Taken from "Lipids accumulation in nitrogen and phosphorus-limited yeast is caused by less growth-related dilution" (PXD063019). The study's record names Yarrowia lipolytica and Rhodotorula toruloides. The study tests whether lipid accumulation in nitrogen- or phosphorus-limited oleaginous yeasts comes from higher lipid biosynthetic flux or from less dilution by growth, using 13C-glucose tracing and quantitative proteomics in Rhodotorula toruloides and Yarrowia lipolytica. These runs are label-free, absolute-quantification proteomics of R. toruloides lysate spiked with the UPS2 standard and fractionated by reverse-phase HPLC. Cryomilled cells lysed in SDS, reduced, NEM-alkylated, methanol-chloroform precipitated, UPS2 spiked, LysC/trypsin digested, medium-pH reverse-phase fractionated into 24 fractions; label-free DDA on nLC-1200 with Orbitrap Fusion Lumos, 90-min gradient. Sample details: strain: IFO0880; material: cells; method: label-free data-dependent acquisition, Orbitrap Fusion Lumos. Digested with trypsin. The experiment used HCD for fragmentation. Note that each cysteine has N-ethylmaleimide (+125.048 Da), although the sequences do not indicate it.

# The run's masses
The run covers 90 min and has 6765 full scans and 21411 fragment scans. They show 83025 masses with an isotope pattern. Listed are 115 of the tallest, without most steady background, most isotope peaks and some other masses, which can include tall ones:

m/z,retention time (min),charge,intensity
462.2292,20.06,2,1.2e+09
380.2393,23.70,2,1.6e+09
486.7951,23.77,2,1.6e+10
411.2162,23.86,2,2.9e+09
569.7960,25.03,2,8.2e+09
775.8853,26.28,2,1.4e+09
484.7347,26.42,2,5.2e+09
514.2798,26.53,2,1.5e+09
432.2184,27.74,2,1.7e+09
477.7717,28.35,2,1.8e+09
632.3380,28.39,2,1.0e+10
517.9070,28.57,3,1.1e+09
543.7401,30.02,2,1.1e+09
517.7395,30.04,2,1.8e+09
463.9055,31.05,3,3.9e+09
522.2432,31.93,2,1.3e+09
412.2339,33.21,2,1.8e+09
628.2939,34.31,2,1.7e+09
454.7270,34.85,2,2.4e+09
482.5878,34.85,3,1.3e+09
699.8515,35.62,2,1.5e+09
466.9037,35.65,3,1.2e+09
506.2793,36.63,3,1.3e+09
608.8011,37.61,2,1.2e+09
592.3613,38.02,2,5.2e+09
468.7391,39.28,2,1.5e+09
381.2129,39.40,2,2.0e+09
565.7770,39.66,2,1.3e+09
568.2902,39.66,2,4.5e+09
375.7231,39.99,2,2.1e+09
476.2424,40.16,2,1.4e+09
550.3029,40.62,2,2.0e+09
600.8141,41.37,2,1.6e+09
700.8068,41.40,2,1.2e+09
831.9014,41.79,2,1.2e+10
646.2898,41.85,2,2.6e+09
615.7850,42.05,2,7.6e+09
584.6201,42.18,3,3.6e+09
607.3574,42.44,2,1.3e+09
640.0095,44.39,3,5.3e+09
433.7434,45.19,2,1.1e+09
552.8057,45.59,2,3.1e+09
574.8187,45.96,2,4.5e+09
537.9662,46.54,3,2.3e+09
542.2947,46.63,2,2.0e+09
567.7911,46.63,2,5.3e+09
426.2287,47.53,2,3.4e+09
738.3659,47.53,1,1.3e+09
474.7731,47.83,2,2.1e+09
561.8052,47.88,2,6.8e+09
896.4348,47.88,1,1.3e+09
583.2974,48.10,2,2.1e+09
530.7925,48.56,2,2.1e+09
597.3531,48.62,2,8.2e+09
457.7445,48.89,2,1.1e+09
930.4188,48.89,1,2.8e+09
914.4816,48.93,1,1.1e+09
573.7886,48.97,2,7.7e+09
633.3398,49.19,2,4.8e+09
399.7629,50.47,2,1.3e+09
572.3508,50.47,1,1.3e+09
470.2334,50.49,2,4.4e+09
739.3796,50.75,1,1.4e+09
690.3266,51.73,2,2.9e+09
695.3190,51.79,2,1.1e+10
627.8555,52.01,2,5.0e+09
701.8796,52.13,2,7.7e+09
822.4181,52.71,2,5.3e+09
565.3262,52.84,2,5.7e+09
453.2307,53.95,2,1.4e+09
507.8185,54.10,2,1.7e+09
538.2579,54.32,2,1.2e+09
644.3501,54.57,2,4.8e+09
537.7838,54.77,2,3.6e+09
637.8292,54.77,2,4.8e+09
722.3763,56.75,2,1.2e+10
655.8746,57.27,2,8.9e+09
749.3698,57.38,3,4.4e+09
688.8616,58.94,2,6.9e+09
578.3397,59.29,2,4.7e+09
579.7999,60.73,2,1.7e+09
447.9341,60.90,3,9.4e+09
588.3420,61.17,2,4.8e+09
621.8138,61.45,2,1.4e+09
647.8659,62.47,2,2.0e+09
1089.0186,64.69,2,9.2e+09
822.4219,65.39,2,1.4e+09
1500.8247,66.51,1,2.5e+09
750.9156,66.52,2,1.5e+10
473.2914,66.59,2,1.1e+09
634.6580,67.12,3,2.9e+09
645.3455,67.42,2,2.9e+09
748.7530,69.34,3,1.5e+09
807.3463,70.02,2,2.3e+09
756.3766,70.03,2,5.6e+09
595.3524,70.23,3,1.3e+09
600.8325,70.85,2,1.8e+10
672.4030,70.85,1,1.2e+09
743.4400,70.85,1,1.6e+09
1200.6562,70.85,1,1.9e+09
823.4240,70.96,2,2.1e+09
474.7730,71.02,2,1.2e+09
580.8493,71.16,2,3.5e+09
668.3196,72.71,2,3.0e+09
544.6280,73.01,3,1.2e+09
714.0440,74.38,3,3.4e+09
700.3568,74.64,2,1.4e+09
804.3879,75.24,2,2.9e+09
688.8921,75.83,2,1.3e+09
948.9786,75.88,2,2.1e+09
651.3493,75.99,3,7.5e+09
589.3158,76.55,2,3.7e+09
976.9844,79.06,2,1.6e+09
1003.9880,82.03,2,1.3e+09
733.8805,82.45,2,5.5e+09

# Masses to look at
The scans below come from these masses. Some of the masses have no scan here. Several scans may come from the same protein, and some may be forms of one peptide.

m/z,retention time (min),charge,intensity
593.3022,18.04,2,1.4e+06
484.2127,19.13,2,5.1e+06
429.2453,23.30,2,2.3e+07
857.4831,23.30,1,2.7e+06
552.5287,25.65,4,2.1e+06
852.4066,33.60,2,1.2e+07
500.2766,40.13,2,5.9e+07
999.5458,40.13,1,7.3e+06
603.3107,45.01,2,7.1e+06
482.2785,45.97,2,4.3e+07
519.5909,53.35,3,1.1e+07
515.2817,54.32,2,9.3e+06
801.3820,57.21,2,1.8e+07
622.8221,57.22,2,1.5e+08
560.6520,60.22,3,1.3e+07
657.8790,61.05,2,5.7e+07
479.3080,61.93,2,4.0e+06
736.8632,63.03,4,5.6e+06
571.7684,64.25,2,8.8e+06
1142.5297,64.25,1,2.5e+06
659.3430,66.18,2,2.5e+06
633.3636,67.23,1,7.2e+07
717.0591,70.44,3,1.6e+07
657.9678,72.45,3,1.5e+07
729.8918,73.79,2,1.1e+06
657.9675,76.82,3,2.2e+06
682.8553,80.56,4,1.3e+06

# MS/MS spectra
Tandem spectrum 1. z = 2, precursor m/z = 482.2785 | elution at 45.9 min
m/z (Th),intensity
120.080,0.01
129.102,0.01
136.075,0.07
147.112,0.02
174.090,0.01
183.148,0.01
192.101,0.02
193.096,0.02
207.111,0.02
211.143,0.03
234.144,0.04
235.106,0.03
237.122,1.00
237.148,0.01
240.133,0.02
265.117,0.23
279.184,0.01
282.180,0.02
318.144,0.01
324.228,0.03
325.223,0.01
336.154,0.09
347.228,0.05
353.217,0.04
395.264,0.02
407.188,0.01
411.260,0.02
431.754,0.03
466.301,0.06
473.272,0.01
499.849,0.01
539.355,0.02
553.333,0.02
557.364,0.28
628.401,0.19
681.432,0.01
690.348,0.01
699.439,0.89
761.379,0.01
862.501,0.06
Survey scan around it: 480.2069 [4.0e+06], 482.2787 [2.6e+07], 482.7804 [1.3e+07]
Proposed peptide: TYAAPLLSK
Posterior probability: 0.99
Matched peaks:
mz,ion
237.122,a2
699.439,y7
557.364,y5
265.117,b2
628.401,y6
336.154,b3
136.075,Y immonium
862.501,y8
347.228,y3
353.217,internal-AAPL
234.144,y2
211.143,internal-PL
235.106,internal-YA
431.754,y8^2
324.228,internal-PLL
147.112,y1
411.260,internal-PLLS
282.180,internal-APL
240.133,internal-AAP
395.264,internal-APLL
539.355,y5-18
207.111,internal-YA-28
318.144,b3-18
183.148,internal-PL-28
473.272,parent-18^2
279.184,y5^2
681.432,y7-18
407.188,b4
129.102,y1-18

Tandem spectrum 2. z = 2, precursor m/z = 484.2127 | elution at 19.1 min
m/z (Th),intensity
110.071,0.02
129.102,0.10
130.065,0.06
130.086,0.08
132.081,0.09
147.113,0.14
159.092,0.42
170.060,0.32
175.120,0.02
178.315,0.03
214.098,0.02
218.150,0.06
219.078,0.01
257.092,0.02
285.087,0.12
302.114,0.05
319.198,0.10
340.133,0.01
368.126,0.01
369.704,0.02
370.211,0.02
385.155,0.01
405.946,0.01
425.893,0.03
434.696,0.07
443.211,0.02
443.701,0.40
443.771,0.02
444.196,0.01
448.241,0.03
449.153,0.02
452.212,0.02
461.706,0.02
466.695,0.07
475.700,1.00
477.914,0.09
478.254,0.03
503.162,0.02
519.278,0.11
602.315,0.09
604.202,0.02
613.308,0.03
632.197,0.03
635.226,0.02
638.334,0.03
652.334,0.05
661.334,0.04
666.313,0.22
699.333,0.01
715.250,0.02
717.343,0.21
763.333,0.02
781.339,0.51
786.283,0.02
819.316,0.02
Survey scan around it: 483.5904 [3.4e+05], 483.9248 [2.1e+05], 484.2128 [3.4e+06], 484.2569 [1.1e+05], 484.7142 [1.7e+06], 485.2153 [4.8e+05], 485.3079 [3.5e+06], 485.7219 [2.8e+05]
Proposed peptide: WDM[Oxidation]AETAK
Posterior probability: 0.99
Matched peaks:
mz,ion
475.700,parent-17^2
781.339,y7
159.092,W immonium
666.313,y6
717.343,y7-64
147.113,y1
519.278,y5
319.198,y3
129.102,y1-18
602.315,y6-64
130.086,y1-17
218.150,y2
302.114,b2
448.241,y4
452.212,parent-64^2
763.333,y7-18
449.153,b3
219.078,internal-M[Oxidation]A

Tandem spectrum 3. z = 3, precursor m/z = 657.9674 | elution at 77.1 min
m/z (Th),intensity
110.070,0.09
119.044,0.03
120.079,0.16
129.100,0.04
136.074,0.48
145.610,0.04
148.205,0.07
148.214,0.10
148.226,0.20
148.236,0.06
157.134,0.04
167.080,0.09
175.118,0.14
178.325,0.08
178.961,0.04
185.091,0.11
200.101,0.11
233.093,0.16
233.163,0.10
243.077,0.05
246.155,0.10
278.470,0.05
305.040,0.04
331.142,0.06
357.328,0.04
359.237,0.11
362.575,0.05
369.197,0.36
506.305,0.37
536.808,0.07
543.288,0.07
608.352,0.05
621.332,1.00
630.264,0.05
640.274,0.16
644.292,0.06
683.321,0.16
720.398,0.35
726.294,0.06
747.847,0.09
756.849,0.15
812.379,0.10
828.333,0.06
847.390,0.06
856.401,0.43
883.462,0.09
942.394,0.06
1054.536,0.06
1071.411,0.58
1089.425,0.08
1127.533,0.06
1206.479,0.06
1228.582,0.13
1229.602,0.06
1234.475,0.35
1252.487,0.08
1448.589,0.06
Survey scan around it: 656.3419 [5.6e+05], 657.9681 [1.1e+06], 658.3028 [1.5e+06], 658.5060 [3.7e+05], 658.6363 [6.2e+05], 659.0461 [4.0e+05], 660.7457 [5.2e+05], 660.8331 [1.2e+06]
Proposed peptide: EMAQFHTDEYVDFLAR
Posterior probability: 0.99
Matched peaks:
mz,ion
621.332,y5
1071.411,b9-18
136.074,Y immonium
856.401,y14^2
506.305,y4
720.398,y6
1234.475,b10-18
233.093,a2
120.079,F immonium
683.321,y11^2
756.849,y12^2
175.118,y1
1228.582,y10
200.101,internal-AQ
359.237,y3
246.155,y2
883.462,y7
747.847,y12-18^2
110.070,H immonium
1089.425,b9
1252.487,b10
331.142,internal-MAQ
847.390,y14-18^2
1127.533,y9
828.333,b7-17
726.294,b6-18
243.077,b2-18

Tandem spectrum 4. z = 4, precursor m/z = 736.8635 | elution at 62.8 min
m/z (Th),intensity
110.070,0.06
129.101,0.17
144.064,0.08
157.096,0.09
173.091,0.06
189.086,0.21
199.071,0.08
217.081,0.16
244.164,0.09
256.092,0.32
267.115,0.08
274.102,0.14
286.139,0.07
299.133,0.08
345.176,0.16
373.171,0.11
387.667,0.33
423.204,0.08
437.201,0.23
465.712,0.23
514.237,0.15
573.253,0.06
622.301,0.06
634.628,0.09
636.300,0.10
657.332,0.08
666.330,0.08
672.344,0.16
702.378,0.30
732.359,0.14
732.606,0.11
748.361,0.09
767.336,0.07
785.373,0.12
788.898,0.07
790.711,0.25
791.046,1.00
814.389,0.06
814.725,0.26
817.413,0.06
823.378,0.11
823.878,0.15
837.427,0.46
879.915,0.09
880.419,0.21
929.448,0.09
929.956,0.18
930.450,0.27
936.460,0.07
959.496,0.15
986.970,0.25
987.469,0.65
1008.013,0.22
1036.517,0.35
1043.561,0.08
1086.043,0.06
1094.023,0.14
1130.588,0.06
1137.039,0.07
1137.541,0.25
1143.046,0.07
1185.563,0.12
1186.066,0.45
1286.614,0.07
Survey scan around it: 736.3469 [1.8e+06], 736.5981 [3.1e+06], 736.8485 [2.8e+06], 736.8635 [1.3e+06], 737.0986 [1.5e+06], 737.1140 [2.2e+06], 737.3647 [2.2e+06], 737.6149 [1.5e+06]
Proposed peptide: HGEAQHNVGPPFPPPDHSLLDPELTSR
Posterior probability: 0.90
Matched peaks:
mz,ion
837.427,y15^2
1036.517,y19^2
387.667,b7^2
702.378,y6
465.712,b9^2
437.201,b8^2
1008.013,y18^2
672.344,y18^3
959.496,y17^2
514.237,b10^2
732.359,parent-18^4
732.606,parent-17^4
636.300,b12^2
748.361,b21^3
634.628,b18^3
1043.561,y9
788.898,y14^2
936.460,y26^3
110.070,H immonium
817.413,y7
1086.043,y20^2
1130.588,y10

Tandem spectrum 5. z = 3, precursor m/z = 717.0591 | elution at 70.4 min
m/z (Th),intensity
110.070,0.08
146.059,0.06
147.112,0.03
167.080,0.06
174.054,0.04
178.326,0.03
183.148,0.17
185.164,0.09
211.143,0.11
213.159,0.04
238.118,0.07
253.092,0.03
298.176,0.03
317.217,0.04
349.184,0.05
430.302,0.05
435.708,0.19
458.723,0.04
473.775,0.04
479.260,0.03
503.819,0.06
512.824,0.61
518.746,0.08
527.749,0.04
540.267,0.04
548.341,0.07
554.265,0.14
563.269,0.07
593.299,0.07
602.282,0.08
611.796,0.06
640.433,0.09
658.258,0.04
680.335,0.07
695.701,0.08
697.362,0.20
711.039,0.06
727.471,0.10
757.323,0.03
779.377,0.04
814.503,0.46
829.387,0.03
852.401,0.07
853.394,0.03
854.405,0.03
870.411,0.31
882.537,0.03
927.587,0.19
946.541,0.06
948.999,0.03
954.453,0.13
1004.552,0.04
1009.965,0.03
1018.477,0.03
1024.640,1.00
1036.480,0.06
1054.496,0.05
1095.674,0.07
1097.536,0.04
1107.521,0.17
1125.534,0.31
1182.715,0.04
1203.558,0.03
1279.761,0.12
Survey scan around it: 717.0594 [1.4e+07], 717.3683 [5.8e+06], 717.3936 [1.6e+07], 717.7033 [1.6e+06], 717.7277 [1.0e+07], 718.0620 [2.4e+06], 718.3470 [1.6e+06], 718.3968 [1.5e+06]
Proposed peptide: LVEHNSW[Trp->Kynurenin]PSAPLSSPIIGLK
Posterior probability: 0.90
Matched peaks:
mz,ion
1024.640,y10
512.824,y10^2
814.503,y8
1125.534,b10
870.411,b7
927.587,y9
435.708,b7^2
1107.521,b10-18
183.148,internal-PL-28
554.265,b10-18^2
1279.761,y13
211.143,internal-PL
727.471,y7
640.433,y6
185.164,a2
518.746,b9-18^2
110.070,H immonium
563.269,b10^2
680.335,b6
852.401,b7-18
1095.674,y11
548.341,y11^2
593.299,b5
503.819,y10-18^2
611.796,b11^2
1036.480,b9-18
430.302,y4
1054.496,b9
213.159,b2
317.217,y3
1097.536,a10
527.749,b9^2
1182.715,y12
147.112,y1
298.176,internal-PLS
479.260,b4

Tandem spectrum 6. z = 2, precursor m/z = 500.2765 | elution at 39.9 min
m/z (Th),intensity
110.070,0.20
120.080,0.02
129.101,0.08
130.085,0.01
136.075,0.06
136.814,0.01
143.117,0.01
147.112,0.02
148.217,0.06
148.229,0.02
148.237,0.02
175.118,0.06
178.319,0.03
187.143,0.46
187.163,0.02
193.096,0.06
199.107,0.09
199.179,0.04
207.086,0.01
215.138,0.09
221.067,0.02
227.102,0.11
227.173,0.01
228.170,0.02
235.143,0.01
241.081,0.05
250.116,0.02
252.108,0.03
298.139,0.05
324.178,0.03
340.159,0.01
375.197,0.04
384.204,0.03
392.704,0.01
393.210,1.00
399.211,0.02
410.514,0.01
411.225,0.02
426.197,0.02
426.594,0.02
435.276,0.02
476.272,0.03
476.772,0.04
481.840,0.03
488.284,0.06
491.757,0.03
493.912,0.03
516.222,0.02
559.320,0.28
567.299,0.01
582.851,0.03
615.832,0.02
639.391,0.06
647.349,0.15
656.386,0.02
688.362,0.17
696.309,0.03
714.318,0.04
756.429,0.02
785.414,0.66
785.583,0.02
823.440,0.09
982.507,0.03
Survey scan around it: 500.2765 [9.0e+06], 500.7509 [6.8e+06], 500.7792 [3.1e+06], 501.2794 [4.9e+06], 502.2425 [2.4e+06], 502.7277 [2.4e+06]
Proposed peptide: TLPEAIAER
Posterior probability: 0.99
Matched peaks:
mz,ion
393.210,y7^2
785.414,y7
187.143,a2
559.320,y5
688.362,y6
227.102,internal-PE
215.138,b2
199.107,internal-PE-28
175.118,y1
488.284,y4
298.139,internal-PEA
375.197,y3
384.204,y7-18^2
411.225,internal-LPEA

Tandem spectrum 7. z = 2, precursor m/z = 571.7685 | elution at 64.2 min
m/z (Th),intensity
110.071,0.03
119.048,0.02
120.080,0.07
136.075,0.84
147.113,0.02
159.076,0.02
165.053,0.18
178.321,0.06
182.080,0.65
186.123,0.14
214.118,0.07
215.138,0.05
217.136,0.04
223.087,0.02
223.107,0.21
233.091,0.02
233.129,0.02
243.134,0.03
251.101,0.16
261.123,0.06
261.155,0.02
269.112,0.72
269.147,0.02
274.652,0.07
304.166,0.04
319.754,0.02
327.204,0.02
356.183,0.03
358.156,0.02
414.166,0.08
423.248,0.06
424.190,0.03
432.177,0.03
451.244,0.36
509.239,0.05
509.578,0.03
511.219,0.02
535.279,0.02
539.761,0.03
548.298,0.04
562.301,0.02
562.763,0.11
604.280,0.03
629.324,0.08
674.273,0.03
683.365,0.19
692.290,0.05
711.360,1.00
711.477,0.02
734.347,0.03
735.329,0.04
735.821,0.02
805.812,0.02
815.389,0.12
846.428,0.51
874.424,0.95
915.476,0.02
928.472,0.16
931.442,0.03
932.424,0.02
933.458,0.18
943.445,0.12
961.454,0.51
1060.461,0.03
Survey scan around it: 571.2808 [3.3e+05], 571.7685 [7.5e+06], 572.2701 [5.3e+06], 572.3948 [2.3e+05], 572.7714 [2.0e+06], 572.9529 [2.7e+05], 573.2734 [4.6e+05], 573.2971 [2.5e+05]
Proposed peptide: RFFPYYSY
Posterior probability: 0.98
Matched peaks:
mz,ion
711.360,b5
874.424,b6
136.075,Y immonium
269.112,y2
182.080,y1
846.428,a6
961.454,b7
451.244,b3
683.365,a5
933.458,a7
251.101,y2-18
943.445,b7-18
562.763,parent-18^2
414.166,y3-18
120.080,F immonium
274.652,b4^2
423.248,a3
261.123,internal-PY
692.290,y5
548.298,b4
432.177,y3
674.273,y5-18
356.183,b5^2
233.129,internal-PY-28
511.219,internal-PYYS

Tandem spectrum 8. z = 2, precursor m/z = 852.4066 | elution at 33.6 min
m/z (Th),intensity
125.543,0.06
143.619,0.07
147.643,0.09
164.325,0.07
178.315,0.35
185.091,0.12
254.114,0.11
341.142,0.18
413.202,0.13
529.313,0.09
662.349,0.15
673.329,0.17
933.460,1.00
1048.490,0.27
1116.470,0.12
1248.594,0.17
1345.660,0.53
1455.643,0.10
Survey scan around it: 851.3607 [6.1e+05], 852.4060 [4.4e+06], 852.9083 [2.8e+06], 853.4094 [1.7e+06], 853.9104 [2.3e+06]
Proposed peptide: SPSSPSIDPSSPSTTTR
Posterior probability: 0.90
Matched peaks:
mz,ion
933.460,y9
1345.660,y13
1048.490,y10
341.142,b4-18
1248.594,y12
673.329,y13^2
662.349,y6
413.202,internal-PSID
185.091,b2
254.114,b3-18

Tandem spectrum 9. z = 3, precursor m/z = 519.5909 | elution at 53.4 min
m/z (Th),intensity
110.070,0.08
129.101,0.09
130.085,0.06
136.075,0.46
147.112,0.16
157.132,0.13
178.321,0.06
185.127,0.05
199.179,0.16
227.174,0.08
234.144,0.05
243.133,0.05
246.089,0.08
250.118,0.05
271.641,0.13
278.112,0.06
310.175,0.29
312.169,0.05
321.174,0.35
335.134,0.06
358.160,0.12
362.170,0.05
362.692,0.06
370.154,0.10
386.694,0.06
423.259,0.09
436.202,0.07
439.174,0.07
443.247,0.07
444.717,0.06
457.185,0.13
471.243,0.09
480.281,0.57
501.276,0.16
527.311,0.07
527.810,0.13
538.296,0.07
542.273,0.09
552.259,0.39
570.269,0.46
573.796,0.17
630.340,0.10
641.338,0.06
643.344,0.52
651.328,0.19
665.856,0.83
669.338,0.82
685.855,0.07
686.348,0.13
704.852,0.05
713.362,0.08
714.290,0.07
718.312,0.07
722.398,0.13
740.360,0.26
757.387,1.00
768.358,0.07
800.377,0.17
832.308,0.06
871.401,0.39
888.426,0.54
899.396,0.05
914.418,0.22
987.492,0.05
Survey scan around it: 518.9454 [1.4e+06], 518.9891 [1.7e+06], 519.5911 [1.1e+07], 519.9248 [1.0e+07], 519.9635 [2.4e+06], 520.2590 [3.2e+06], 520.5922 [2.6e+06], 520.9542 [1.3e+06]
Proposed peptide: MTHSLVMNYGLYK
Posterior probability: 0.99
Matched peaks:
mz,ion
757.387,y6
669.338,b6
480.281,y4
888.426,y7
643.344,y5
570.269,b5
136.075,Y immonium
552.259,b5-18
871.401,y7-17
310.175,y2
740.360,y6-17
914.418,b8
651.328,b6-18
800.377,b7
147.112,y1
457.185,b4
370.154,b3
129.101,y1-18
542.273,a5
423.259,y3
110.070,H immonium
246.089,internal-MN
713.362,y12^2
439.174,b4-18
436.202,y7-17^2
444.717,y7^2
335.134,internal-NYG
130.085,y1-17
641.338,a6
278.112,internal-NY
987.492,y8
250.118,internal-NY-28
704.852,y12-17^2

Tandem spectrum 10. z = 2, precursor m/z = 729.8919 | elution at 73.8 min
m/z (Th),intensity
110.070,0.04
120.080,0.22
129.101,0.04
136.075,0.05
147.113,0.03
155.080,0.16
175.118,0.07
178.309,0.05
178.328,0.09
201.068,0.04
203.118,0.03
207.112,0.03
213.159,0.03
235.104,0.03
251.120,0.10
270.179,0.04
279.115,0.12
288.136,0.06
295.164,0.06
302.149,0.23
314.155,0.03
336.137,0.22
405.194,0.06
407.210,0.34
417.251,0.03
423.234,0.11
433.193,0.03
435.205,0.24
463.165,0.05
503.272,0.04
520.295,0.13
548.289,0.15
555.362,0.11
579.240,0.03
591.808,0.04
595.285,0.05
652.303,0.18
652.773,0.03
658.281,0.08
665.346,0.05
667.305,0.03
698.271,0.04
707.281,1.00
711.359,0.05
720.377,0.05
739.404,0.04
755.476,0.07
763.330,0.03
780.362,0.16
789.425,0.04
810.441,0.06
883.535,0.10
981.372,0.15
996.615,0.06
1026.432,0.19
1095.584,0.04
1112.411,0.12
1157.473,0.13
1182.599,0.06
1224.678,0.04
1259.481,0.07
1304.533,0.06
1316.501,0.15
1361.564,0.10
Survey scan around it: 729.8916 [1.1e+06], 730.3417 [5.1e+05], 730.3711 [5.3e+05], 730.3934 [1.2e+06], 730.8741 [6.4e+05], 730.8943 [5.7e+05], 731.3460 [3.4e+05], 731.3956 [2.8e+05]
Proposed peptide: AYCIQTVGPLIR
Posterior probability: 0.90
Matched peaks:
mz,ion
555.362,y5
883.535,y8
755.476,y7
175.118,y1
996.615,y9
136.075,Y immonium
463.165,b3
1224.678,y10
207.112,a2
235.104,b2

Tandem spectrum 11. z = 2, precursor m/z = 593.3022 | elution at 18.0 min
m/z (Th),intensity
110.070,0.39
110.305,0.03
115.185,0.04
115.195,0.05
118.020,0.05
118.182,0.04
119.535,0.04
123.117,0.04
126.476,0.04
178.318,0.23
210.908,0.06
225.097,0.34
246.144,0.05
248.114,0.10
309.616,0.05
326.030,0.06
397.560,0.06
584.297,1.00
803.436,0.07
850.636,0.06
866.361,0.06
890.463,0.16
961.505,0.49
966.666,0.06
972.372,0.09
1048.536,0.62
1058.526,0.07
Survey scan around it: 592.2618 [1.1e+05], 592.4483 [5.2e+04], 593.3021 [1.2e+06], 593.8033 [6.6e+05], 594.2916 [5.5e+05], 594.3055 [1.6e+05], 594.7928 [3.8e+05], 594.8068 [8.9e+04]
Proposed peptide: HSASSQVSLNR
Posterior probability: 0.80
Matched peaks:
mz,ion
584.297,parent-18^2
1048.536,y10
961.505,y9
110.070,H immonium
225.097,b2
890.463,y8
803.436,y7

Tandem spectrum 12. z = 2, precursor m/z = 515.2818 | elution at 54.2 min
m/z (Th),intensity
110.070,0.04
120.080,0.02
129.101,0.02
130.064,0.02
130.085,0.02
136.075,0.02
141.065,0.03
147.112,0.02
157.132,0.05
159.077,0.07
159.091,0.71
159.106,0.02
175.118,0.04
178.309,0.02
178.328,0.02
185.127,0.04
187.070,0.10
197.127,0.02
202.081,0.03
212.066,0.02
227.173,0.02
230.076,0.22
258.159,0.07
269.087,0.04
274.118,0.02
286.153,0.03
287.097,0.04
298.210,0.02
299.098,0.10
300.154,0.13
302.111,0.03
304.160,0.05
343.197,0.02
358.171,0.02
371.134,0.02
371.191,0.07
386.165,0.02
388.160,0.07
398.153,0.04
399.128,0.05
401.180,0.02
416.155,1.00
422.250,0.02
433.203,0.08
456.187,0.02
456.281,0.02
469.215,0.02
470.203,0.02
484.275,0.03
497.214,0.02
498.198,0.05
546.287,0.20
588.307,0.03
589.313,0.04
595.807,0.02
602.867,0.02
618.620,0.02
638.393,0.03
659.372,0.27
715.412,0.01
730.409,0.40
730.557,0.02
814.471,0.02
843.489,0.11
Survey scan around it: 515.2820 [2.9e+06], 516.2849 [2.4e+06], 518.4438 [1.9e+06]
Proposed peptide: GEIALLEER
Posterior probability: 0.99
Matched peaks:
mz,ion
730.409,y6
659.372,y5
546.287,y4
300.154,b3
843.489,y7
187.070,b2
433.203,y3
371.191,b4
159.077,a2
304.160,y2
175.118,y1
286.153,y2-18
484.275,b5
298.210,internal-IAL
343.197,a4
456.281,a5
422.250,y7^2

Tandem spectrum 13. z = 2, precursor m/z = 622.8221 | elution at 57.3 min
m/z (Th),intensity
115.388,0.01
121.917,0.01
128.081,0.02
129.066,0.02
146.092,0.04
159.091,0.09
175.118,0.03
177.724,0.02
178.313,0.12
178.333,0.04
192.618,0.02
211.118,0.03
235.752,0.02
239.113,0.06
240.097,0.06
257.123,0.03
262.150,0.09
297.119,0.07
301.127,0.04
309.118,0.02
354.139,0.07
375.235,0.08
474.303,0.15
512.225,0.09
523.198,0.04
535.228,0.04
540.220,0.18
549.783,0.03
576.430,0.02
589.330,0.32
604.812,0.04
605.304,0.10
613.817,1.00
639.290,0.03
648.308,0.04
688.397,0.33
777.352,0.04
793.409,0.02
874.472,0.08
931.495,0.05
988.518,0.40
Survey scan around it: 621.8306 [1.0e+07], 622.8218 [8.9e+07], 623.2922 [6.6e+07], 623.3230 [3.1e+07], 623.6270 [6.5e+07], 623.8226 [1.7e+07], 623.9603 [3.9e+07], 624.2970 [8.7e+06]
Proposed peptide: QQGGWVDVISR
Posterior probability: 0.99
Matched peaks:
mz,ion
613.817,parent-18^2
988.518,y9
688.397,y6
589.330,y5
540.220,b5-17
474.303,y4
159.091,W immonium
262.150,y2
375.235,y3
874.472,y7
297.119,b3-17
354.139,b4-17
240.097,b2-17
239.113,b2-18
931.495,y8
301.127,internal-GGW
257.123,b2
175.118,y1
639.290,b6-17
549.783,y10-18^2

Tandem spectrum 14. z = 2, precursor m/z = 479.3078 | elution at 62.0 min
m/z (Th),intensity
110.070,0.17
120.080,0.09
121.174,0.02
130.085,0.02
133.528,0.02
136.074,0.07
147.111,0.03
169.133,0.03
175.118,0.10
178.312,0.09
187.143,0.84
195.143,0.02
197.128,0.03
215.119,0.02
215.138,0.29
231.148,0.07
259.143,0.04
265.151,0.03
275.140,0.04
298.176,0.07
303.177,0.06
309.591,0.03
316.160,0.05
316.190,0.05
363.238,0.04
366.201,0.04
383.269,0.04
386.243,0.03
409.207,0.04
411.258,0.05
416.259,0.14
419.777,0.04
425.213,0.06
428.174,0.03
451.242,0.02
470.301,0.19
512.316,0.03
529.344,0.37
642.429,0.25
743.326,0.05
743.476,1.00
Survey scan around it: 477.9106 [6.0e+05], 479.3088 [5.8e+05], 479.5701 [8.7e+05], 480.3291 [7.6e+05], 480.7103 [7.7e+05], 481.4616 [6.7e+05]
Proposed peptide: TLTILLQR
Posterior probability: 0.99
Matched peaks:
mz,ion
743.476,y6
187.143,a2
529.344,y4
215.138,b2
642.429,y5
470.301,parent-18^2
416.259,y3
175.118,y1
298.176,b3-18
303.177,y2
411.258,b4-18
316.190,b3
363.238,y6-18^2
419.777,y7-18^2
512.316,y4-17
197.128,b2-18

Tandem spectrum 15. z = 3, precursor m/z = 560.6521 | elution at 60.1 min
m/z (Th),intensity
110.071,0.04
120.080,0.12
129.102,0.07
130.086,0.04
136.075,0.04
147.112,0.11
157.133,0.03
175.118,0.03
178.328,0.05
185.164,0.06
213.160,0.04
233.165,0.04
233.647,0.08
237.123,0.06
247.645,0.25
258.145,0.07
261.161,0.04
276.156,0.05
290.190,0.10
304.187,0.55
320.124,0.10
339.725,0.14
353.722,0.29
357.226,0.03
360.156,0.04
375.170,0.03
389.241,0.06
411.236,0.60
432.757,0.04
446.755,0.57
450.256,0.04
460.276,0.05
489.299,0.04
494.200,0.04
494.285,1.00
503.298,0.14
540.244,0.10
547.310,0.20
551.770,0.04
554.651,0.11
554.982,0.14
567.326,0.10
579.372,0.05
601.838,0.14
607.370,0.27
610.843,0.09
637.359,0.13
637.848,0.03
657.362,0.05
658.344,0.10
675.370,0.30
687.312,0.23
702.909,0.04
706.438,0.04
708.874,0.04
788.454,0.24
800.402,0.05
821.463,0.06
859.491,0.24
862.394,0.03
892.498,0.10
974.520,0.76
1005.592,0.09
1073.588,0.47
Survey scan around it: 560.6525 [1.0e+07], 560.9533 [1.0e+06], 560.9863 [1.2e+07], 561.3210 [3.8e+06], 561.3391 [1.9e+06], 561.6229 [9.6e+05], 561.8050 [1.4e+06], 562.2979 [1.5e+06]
Proposed peptide: RVTHIVDALQSALEK
Posterior probability: 0.99
Matched peaks:
mz,ion
494.285,b4
974.520,y9
411.236,b7^2
446.755,b8^2
304.187,b5^2
1073.588,y10
675.370,y6
353.722,b6^2
607.370,b5
247.645,b4^2
859.491,y8
788.454,y7
547.310,y5
503.298,b9^2
554.982,parent-17^3
601.838,b11-18^2
637.359,b12-18^2
120.080,b2-17^2
554.651,parent-18^3
147.112,y1
567.326,b10^2
658.344,y6-17
892.498,b8
1005.592,b9
610.843,b11^2
129.102,y1-18
258.145,y2-18
185.164,internal-IV-28
821.463,b7
389.241,y3
276.156,y2
460.276,y4
657.362,y6-18
579.372,a5
706.438,b6
130.086,y1-17
110.071,H immonium
213.160,internal-IV
702.909,b13^2
637.848,b12-17^2
357.226,b3

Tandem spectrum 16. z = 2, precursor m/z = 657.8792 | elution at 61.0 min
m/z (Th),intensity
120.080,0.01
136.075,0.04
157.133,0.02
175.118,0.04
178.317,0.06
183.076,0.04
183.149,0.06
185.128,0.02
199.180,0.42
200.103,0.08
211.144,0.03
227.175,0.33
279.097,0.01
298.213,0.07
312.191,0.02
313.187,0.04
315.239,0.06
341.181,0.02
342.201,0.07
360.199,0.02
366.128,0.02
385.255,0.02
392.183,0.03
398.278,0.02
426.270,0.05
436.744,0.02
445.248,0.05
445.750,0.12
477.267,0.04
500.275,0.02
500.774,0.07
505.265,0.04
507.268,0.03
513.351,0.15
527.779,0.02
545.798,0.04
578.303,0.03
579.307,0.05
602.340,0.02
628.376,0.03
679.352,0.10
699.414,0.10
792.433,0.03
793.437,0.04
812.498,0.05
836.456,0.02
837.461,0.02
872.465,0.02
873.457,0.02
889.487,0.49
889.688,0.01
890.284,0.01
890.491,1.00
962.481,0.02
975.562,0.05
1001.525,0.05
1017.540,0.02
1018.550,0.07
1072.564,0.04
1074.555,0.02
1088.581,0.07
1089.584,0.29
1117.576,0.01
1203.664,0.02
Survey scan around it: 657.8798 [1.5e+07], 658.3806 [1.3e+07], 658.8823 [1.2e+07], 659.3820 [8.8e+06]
Proposed peptide: LIAQPITAFNAR
Posterior probability: 0.99
Matched peaks:
mz,ion
889.487,y8
199.180,a2
227.175,b2
679.352,y6
298.213,b3
1088.581,y10
445.248,y8^2
426.270,b4
313.187,internal-IAQ
175.118,y1
578.303,y5
792.433,y7
507.268,y4
1017.540,y9
312.191,internal-PIT
398.278,a4
360.199,y3
872.465,y8-17
500.275,y9-18^2
120.080,F immonium

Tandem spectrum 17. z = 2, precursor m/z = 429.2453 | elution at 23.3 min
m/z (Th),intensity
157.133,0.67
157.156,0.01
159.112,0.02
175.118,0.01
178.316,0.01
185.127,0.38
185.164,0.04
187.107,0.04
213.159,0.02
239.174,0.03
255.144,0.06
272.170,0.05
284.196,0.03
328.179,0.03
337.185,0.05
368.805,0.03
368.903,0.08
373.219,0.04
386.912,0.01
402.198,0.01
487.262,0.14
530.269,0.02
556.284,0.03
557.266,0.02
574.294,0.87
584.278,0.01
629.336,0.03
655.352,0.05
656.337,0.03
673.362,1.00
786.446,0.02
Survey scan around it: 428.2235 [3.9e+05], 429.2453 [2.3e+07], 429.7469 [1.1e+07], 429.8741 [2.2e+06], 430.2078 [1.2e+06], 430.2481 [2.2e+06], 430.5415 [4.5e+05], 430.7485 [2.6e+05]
Proposed peptide: ALVSNTPR
Posterior probability: 0.99
Matched peaks:
mz,ion
673.362,y6
574.294,y5
157.133,a2
185.127,b2
487.262,y4
255.144,y2-17
337.185,y6^2
655.352,y6-18
272.170,y2
185.164,internal-LV-28
187.107,internal-VS
373.219,y3
284.196,b3
656.337,y6-17
556.284,y5-18
328.179,y6-18^2
557.266,y5-17
213.159,internal-LV
159.112,internal-VS-28
786.446,y7
175.118,y1
402.198,internal-VSNT

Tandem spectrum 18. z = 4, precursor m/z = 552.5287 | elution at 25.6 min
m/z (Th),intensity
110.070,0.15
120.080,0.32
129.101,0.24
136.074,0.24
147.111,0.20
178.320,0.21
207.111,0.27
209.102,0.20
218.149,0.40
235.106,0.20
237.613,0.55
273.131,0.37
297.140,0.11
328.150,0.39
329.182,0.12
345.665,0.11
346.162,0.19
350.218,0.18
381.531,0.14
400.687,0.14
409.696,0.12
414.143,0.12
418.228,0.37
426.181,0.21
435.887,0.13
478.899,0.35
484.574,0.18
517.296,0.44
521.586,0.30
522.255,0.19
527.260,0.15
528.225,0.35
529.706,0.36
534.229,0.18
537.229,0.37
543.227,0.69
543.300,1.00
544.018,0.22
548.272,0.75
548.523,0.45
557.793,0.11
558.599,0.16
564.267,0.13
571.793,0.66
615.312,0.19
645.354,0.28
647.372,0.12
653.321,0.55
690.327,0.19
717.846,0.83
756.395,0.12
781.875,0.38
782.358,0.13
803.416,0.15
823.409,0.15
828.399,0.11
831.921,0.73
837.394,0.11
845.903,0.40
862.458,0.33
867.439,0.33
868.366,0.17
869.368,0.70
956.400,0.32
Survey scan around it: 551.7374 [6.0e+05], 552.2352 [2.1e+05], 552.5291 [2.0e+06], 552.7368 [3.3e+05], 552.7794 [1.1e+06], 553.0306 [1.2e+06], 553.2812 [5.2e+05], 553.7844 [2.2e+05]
Proposed peptide: HAHQAGADRVVYEQQVAEAK
Posterior probability: 0.99
Matched peaks:
mz,ion
717.846,b13^2
548.272,parent-17^4
831.921,y15^2
571.793,b11^2
237.613,b4^2
653.321,b12^2
548.523,parent-17^4 iso1
517.296,y5
218.149,y2
845.903,b15^2
328.150,b3-18
781.875,b14^2
418.228,y4
273.131,b5^2
478.899,b13^3
528.225,b5-17
867.439,y16^2
521.586,b14^3
645.354,y6
129.101,y1-18
136.074,Y immonium
209.102,b2
147.111,y1
522.255,b10^2
346.162,b3
110.070,H immonium
823.409,y15-17^2
803.416,y14^2
381.531,b11^3
564.267,b15^3
435.887,b12^3
329.182,y3-18
756.395,y7-17
837.394,b15-17^2

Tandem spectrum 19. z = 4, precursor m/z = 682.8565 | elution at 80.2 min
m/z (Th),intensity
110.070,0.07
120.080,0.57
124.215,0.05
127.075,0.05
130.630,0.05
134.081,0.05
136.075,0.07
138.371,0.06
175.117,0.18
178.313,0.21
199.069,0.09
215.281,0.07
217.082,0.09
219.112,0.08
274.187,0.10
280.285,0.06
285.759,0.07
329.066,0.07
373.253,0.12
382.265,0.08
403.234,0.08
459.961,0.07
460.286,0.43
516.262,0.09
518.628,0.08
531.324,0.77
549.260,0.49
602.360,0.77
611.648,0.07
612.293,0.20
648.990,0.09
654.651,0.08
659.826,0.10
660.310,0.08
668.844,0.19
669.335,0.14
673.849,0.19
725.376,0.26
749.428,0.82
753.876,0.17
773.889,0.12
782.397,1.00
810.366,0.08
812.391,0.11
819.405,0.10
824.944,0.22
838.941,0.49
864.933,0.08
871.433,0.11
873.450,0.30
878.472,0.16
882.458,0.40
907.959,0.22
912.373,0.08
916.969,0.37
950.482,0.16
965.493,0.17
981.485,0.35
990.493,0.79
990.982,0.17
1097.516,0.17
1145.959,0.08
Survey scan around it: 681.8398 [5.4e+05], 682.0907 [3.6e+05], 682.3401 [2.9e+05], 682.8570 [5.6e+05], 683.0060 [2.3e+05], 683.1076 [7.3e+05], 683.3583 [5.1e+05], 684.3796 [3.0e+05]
Proposed peptide: QYDRPPIHESLLGGLSSEFAASVVR
Posterior probability: 0.99
Matched peaks:
mz,ion
782.397,b14^2
749.428,y7
990.493,b18^2
531.324,y5
602.360,y6
120.080,F immonium
838.941,b15^2
460.286,y4
882.458,b16^2
916.969,b17-18^2
981.485,b18-18^2
873.450,b16-18^2
725.376,b12^2
612.293,b10^2
175.117,y1
878.472,y8
773.889,b14-17^2
373.253,y3
659.826,b11-18^2
274.187,y2
199.069,internal-ES-18
217.082,internal-ES
660.310,b5
219.112,internal-FA
136.075,Y immonium
110.070,H immonium

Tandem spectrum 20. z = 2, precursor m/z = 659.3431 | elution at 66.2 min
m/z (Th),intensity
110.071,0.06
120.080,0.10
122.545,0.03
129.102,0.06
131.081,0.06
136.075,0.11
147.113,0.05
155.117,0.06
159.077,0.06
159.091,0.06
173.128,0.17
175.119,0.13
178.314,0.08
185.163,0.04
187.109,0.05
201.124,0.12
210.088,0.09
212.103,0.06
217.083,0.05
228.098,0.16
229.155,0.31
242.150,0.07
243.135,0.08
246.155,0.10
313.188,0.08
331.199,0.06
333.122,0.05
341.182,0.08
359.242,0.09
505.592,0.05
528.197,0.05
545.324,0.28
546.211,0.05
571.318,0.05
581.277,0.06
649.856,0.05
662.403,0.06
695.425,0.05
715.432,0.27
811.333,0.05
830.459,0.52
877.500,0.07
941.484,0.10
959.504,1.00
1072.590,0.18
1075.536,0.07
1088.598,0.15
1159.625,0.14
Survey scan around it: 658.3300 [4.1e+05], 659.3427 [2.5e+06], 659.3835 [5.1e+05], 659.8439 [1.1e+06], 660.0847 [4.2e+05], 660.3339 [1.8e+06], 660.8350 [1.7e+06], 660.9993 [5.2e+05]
Proposed peptide: ASSIEDGIWLAR
Posterior probability: 0.99
Matched peaks:
mz,ion
959.504,y8
830.459,y7
545.324,y4
715.432,y6
1072.590,y9
228.098,b3-18
1159.625,y10
175.119,y1
201.124,internal-SI
941.484,y8-18
246.155,y2
359.242,y3
243.135,internal-IE
341.182,b4-18
159.077,b2
159.091,W immonium
131.081,a2
571.318,y10-18^2

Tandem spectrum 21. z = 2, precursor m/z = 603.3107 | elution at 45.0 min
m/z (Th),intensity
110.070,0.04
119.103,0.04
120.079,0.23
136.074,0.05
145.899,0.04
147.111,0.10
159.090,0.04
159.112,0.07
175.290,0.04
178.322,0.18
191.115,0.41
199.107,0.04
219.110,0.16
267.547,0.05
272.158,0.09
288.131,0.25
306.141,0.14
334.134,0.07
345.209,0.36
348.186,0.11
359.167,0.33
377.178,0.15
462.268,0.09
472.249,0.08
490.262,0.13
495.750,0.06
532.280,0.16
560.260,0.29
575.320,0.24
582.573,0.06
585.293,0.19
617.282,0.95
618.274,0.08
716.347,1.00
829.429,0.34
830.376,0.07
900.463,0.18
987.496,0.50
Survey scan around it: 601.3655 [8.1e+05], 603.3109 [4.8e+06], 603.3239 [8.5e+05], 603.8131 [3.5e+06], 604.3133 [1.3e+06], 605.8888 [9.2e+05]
Proposed peptide: AFSAIVGPN[Deamidated]GSGK
Posterior probability: 0.95
Matched peaks:
mz,ion
716.347,y8
617.282,y7
987.496,y11
191.115,a2
829.429,y9
359.167,b4-18
560.260,y6
288.131,b3-18
120.079,F immonium
900.463,y10
219.110,b2
377.178,b4
306.141,b3
490.262,b5
348.186,y4
147.111,y1
272.158,internal-SAI
462.268,a5
472.249,b5-18

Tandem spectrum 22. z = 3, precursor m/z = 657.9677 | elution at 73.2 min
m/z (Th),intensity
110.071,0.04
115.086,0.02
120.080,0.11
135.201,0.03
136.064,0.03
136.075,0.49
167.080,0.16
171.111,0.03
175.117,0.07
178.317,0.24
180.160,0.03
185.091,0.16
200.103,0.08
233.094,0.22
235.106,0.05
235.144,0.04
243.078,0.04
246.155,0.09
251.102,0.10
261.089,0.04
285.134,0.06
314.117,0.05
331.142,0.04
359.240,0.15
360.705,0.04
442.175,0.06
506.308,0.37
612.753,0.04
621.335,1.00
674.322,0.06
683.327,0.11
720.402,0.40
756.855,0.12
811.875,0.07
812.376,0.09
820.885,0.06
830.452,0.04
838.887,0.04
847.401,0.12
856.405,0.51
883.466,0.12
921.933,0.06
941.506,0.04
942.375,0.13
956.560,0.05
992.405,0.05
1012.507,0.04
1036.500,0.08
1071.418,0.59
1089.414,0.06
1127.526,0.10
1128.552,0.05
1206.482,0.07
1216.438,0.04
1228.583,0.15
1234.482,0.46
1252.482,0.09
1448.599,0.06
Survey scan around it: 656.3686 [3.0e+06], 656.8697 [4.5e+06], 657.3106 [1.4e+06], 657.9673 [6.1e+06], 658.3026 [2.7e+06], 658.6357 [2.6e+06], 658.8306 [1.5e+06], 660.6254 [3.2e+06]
The same precursor as scan 3, but 4 min earlier. Shared peaks include scan 3's y5, y6, y7, y9, y10, y11^2, y12^2 and y14^2.
Proposed peptide: EMAQFHTDEYVDFLAR
Posterior probability: 0.99
Matched peaks:
mz,ion
621.335,y5
1071.418,b9-18
856.405,y14^2
136.075,Y immonium
1234.482,b10-18
720.402,y6
506.308,y4
233.094,a2
359.240,y3
1228.583,y10
942.375,b8-18
883.466,y7
847.401,y14-18^2
756.855,y12^2
683.327,y11^2
120.080,F immonium
1127.526,y9
812.376,y13-17^2
246.155,y2
1252.482,b10
200.103,internal-AQ
175.117,y1
811.875,y13-18^2
674.322,y11-18^2
921.933,y15^2
820.885,y13^2
1089.414,b9
442.175,b4-18
285.134,internal-FH
314.117,b3-18
360.705,y6^2
1012.507,y8
331.142,internal-MAQ
110.071,H immonium
261.089,b2
243.078,b2-18

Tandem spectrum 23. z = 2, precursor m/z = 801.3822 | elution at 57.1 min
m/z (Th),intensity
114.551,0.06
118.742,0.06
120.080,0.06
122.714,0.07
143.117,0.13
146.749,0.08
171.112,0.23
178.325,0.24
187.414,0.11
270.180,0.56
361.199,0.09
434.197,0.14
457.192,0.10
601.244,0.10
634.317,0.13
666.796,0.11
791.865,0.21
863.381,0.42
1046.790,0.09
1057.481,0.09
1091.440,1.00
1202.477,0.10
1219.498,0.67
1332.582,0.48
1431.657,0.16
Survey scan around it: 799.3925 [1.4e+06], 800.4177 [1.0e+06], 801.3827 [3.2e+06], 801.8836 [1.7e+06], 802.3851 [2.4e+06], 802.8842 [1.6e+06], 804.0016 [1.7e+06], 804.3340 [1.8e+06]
Proposed peptide: AVVLQCGGDSLSGDR
Posterior probability: 0.99
Matched peaks:
mz,ion
1091.440,y10
1219.498,y11
270.180,b3
1332.582,y12
863.381,y9
171.112,b2
1431.657,y13
434.197,y4
143.117,a2
634.317,y6
666.796,y12^2
601.244,y11-18^2
1202.477,y11-17

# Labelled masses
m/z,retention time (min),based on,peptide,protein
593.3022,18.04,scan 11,HSASSQVSLNR (uncertain),"Glycoside hydrolase, family 5 (A0A511KH10), if the peptide is right"
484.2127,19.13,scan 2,WDM[Oxidation]AETAK,"Saccharopine dehydrogenase [NAD(+), L-lysine-forming] (A0A061B1M7)"
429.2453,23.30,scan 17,ALVSNTPR,eIF-2-alpha kinase activator GCN1 (A0A0K3C738)
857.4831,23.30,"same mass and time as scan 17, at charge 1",ALVSNTPR,eIF-2-alpha kinase activator GCN1 (A0A0K3C738)
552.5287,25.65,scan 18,HAHQAGADRVVYEQQVAEAK,Structural maintenance of chromosomes protein 4 (A0A0K3CPZ1)
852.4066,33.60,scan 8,SPSSPSIDPSSPSTTTR,"a variant or close relative of Glycoside hydrolase, family 5 (A0A511KH10)"
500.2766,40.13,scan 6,TLPEAIAER,"Saccharopine dehydrogenase [NAD(+), L-lysine-forming] (A0A061B1M7)"
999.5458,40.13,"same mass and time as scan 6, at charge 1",TLPEAIAER,"Saccharopine dehydrogenase [NAD(+), L-lysine-forming] (A0A061B1M7)"
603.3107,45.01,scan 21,AFSAIVGPN[Deamidated]GSGK,Structural maintenance of chromosomes protein 4 (A0A0K3CPZ1)
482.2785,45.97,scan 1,TYAAPLLSK,eIF-2-alpha kinase activator GCN1 (A0A0K3C738)
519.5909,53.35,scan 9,MTHSLVMNYGLYK,histone deacetylase (A0A2T0AAC2)
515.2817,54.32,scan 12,GEIALLEER,Structural maintenance of chromosomes protein 4 (A0A0K3CPZ1)
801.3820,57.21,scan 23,AVVLQCGGDSLSGDR,histone deacetylase (A0A2T0AAC2)
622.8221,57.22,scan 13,QQGGWVDVISR,"Saccharopine dehydrogenase [NAD(+), L-lysine-forming] (A0A061B1M7)"
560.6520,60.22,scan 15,RVTHIVDALQSALEK,eIF-2-alpha kinase activator GCN1 (A0A0K3C738)
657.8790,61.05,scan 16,LIAQPITAFNAR,eIF-2-alpha kinase activator GCN1 (A0A0K3C738)
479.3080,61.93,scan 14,TLTILLQR,eIF-2-alpha kinase activator GCN1 (A0A0K3C738)
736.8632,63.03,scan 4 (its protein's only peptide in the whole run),HGEAQHNVGPPFPPPDHSLLDPELTSR,RHTO0S11e03136g1_1 (A0A061BFB0) (rests on one peptide)
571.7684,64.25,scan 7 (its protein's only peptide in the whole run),RFFPYYSY,20S proteasome subunit beta 6 (A0A2S9ZXZ9) (rests on one peptide)
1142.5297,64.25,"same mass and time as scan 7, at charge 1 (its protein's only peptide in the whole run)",RFFPYYSY,20S proteasome subunit beta 6 (A0A2S9ZXZ9) (rests on one peptide)
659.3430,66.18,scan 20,ASSIEDGIWLAR,eIF-2-alpha kinase activator GCN1 (A0A0K3C738)
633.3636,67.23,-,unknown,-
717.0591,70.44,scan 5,LVEHNSW[Trp->Kynurenin]PSAPLSSPIIGLK,"Saccharopine dehydrogenase [NAD(+), L-lysine-forming] (A0A061B1M7)"
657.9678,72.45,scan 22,EMAQFHTDEYVDFLAR,histone deacetylase (A0A2T0AAC2)
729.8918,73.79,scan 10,AYCIQTVGPLIR,eIF-2-alpha kinase activator GCN1 (A0A0K3C738)
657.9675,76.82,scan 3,EMAQFHTDEYVDFLAR,histone deacetylase (A0A2T0AAC2)
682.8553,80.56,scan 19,QYDRPPIHESLLGGLSSEFAASVVR,"a variant or close relative of Glycoside hydrolase, family 5 (A0A511KH10)"

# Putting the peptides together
- Scans 1, 10, 14, 15, 16, 17 and 20: 7 peptides of eIF-2-alpha kinase activator GCN1 (FGENESH: predicted gene_2.539, A0A0K3C738). These scans cover residues 572-583, 1008-1016, 1923-1930, 2098-2109, 2125-2139, 2316-2327 and 2344-2351 of its 2569 residues.
- Scans 2, 5, 6 and 13: 4 peptides of Saccharopine dehydrogenase [NAD(+), L-lysine-forming] (RHTO0S_08e01002g, A0A061B1M7). These scans cover residues 58-77, 100-110, 229-236 and 349-357 of its 398 residues.
- Scans 3, 9, 22 and 23: 3 peptides of histone deacetylase (AAT19DRAFT_13938, A0A2T0AAC2). These scans cover residues 42-54, 68-83 and 273-287 of its 601 residues.
- Scans 8 and 19: 2 peptides of Glycoside hydrolase, family 5 (Rt10032_c08g3677, A0A511KH10) or of its close relatives. Scan 11 may belong here too.
- Scans 12, 18 and 21: 3 peptides of Structural maintenance of chromosomes protein 4 (FGENESH: predicted gene_9.458, A0A0K3CPZ1). These scans cover residues 430-442, 710-729 and 1474-1482 of its 1719 residues.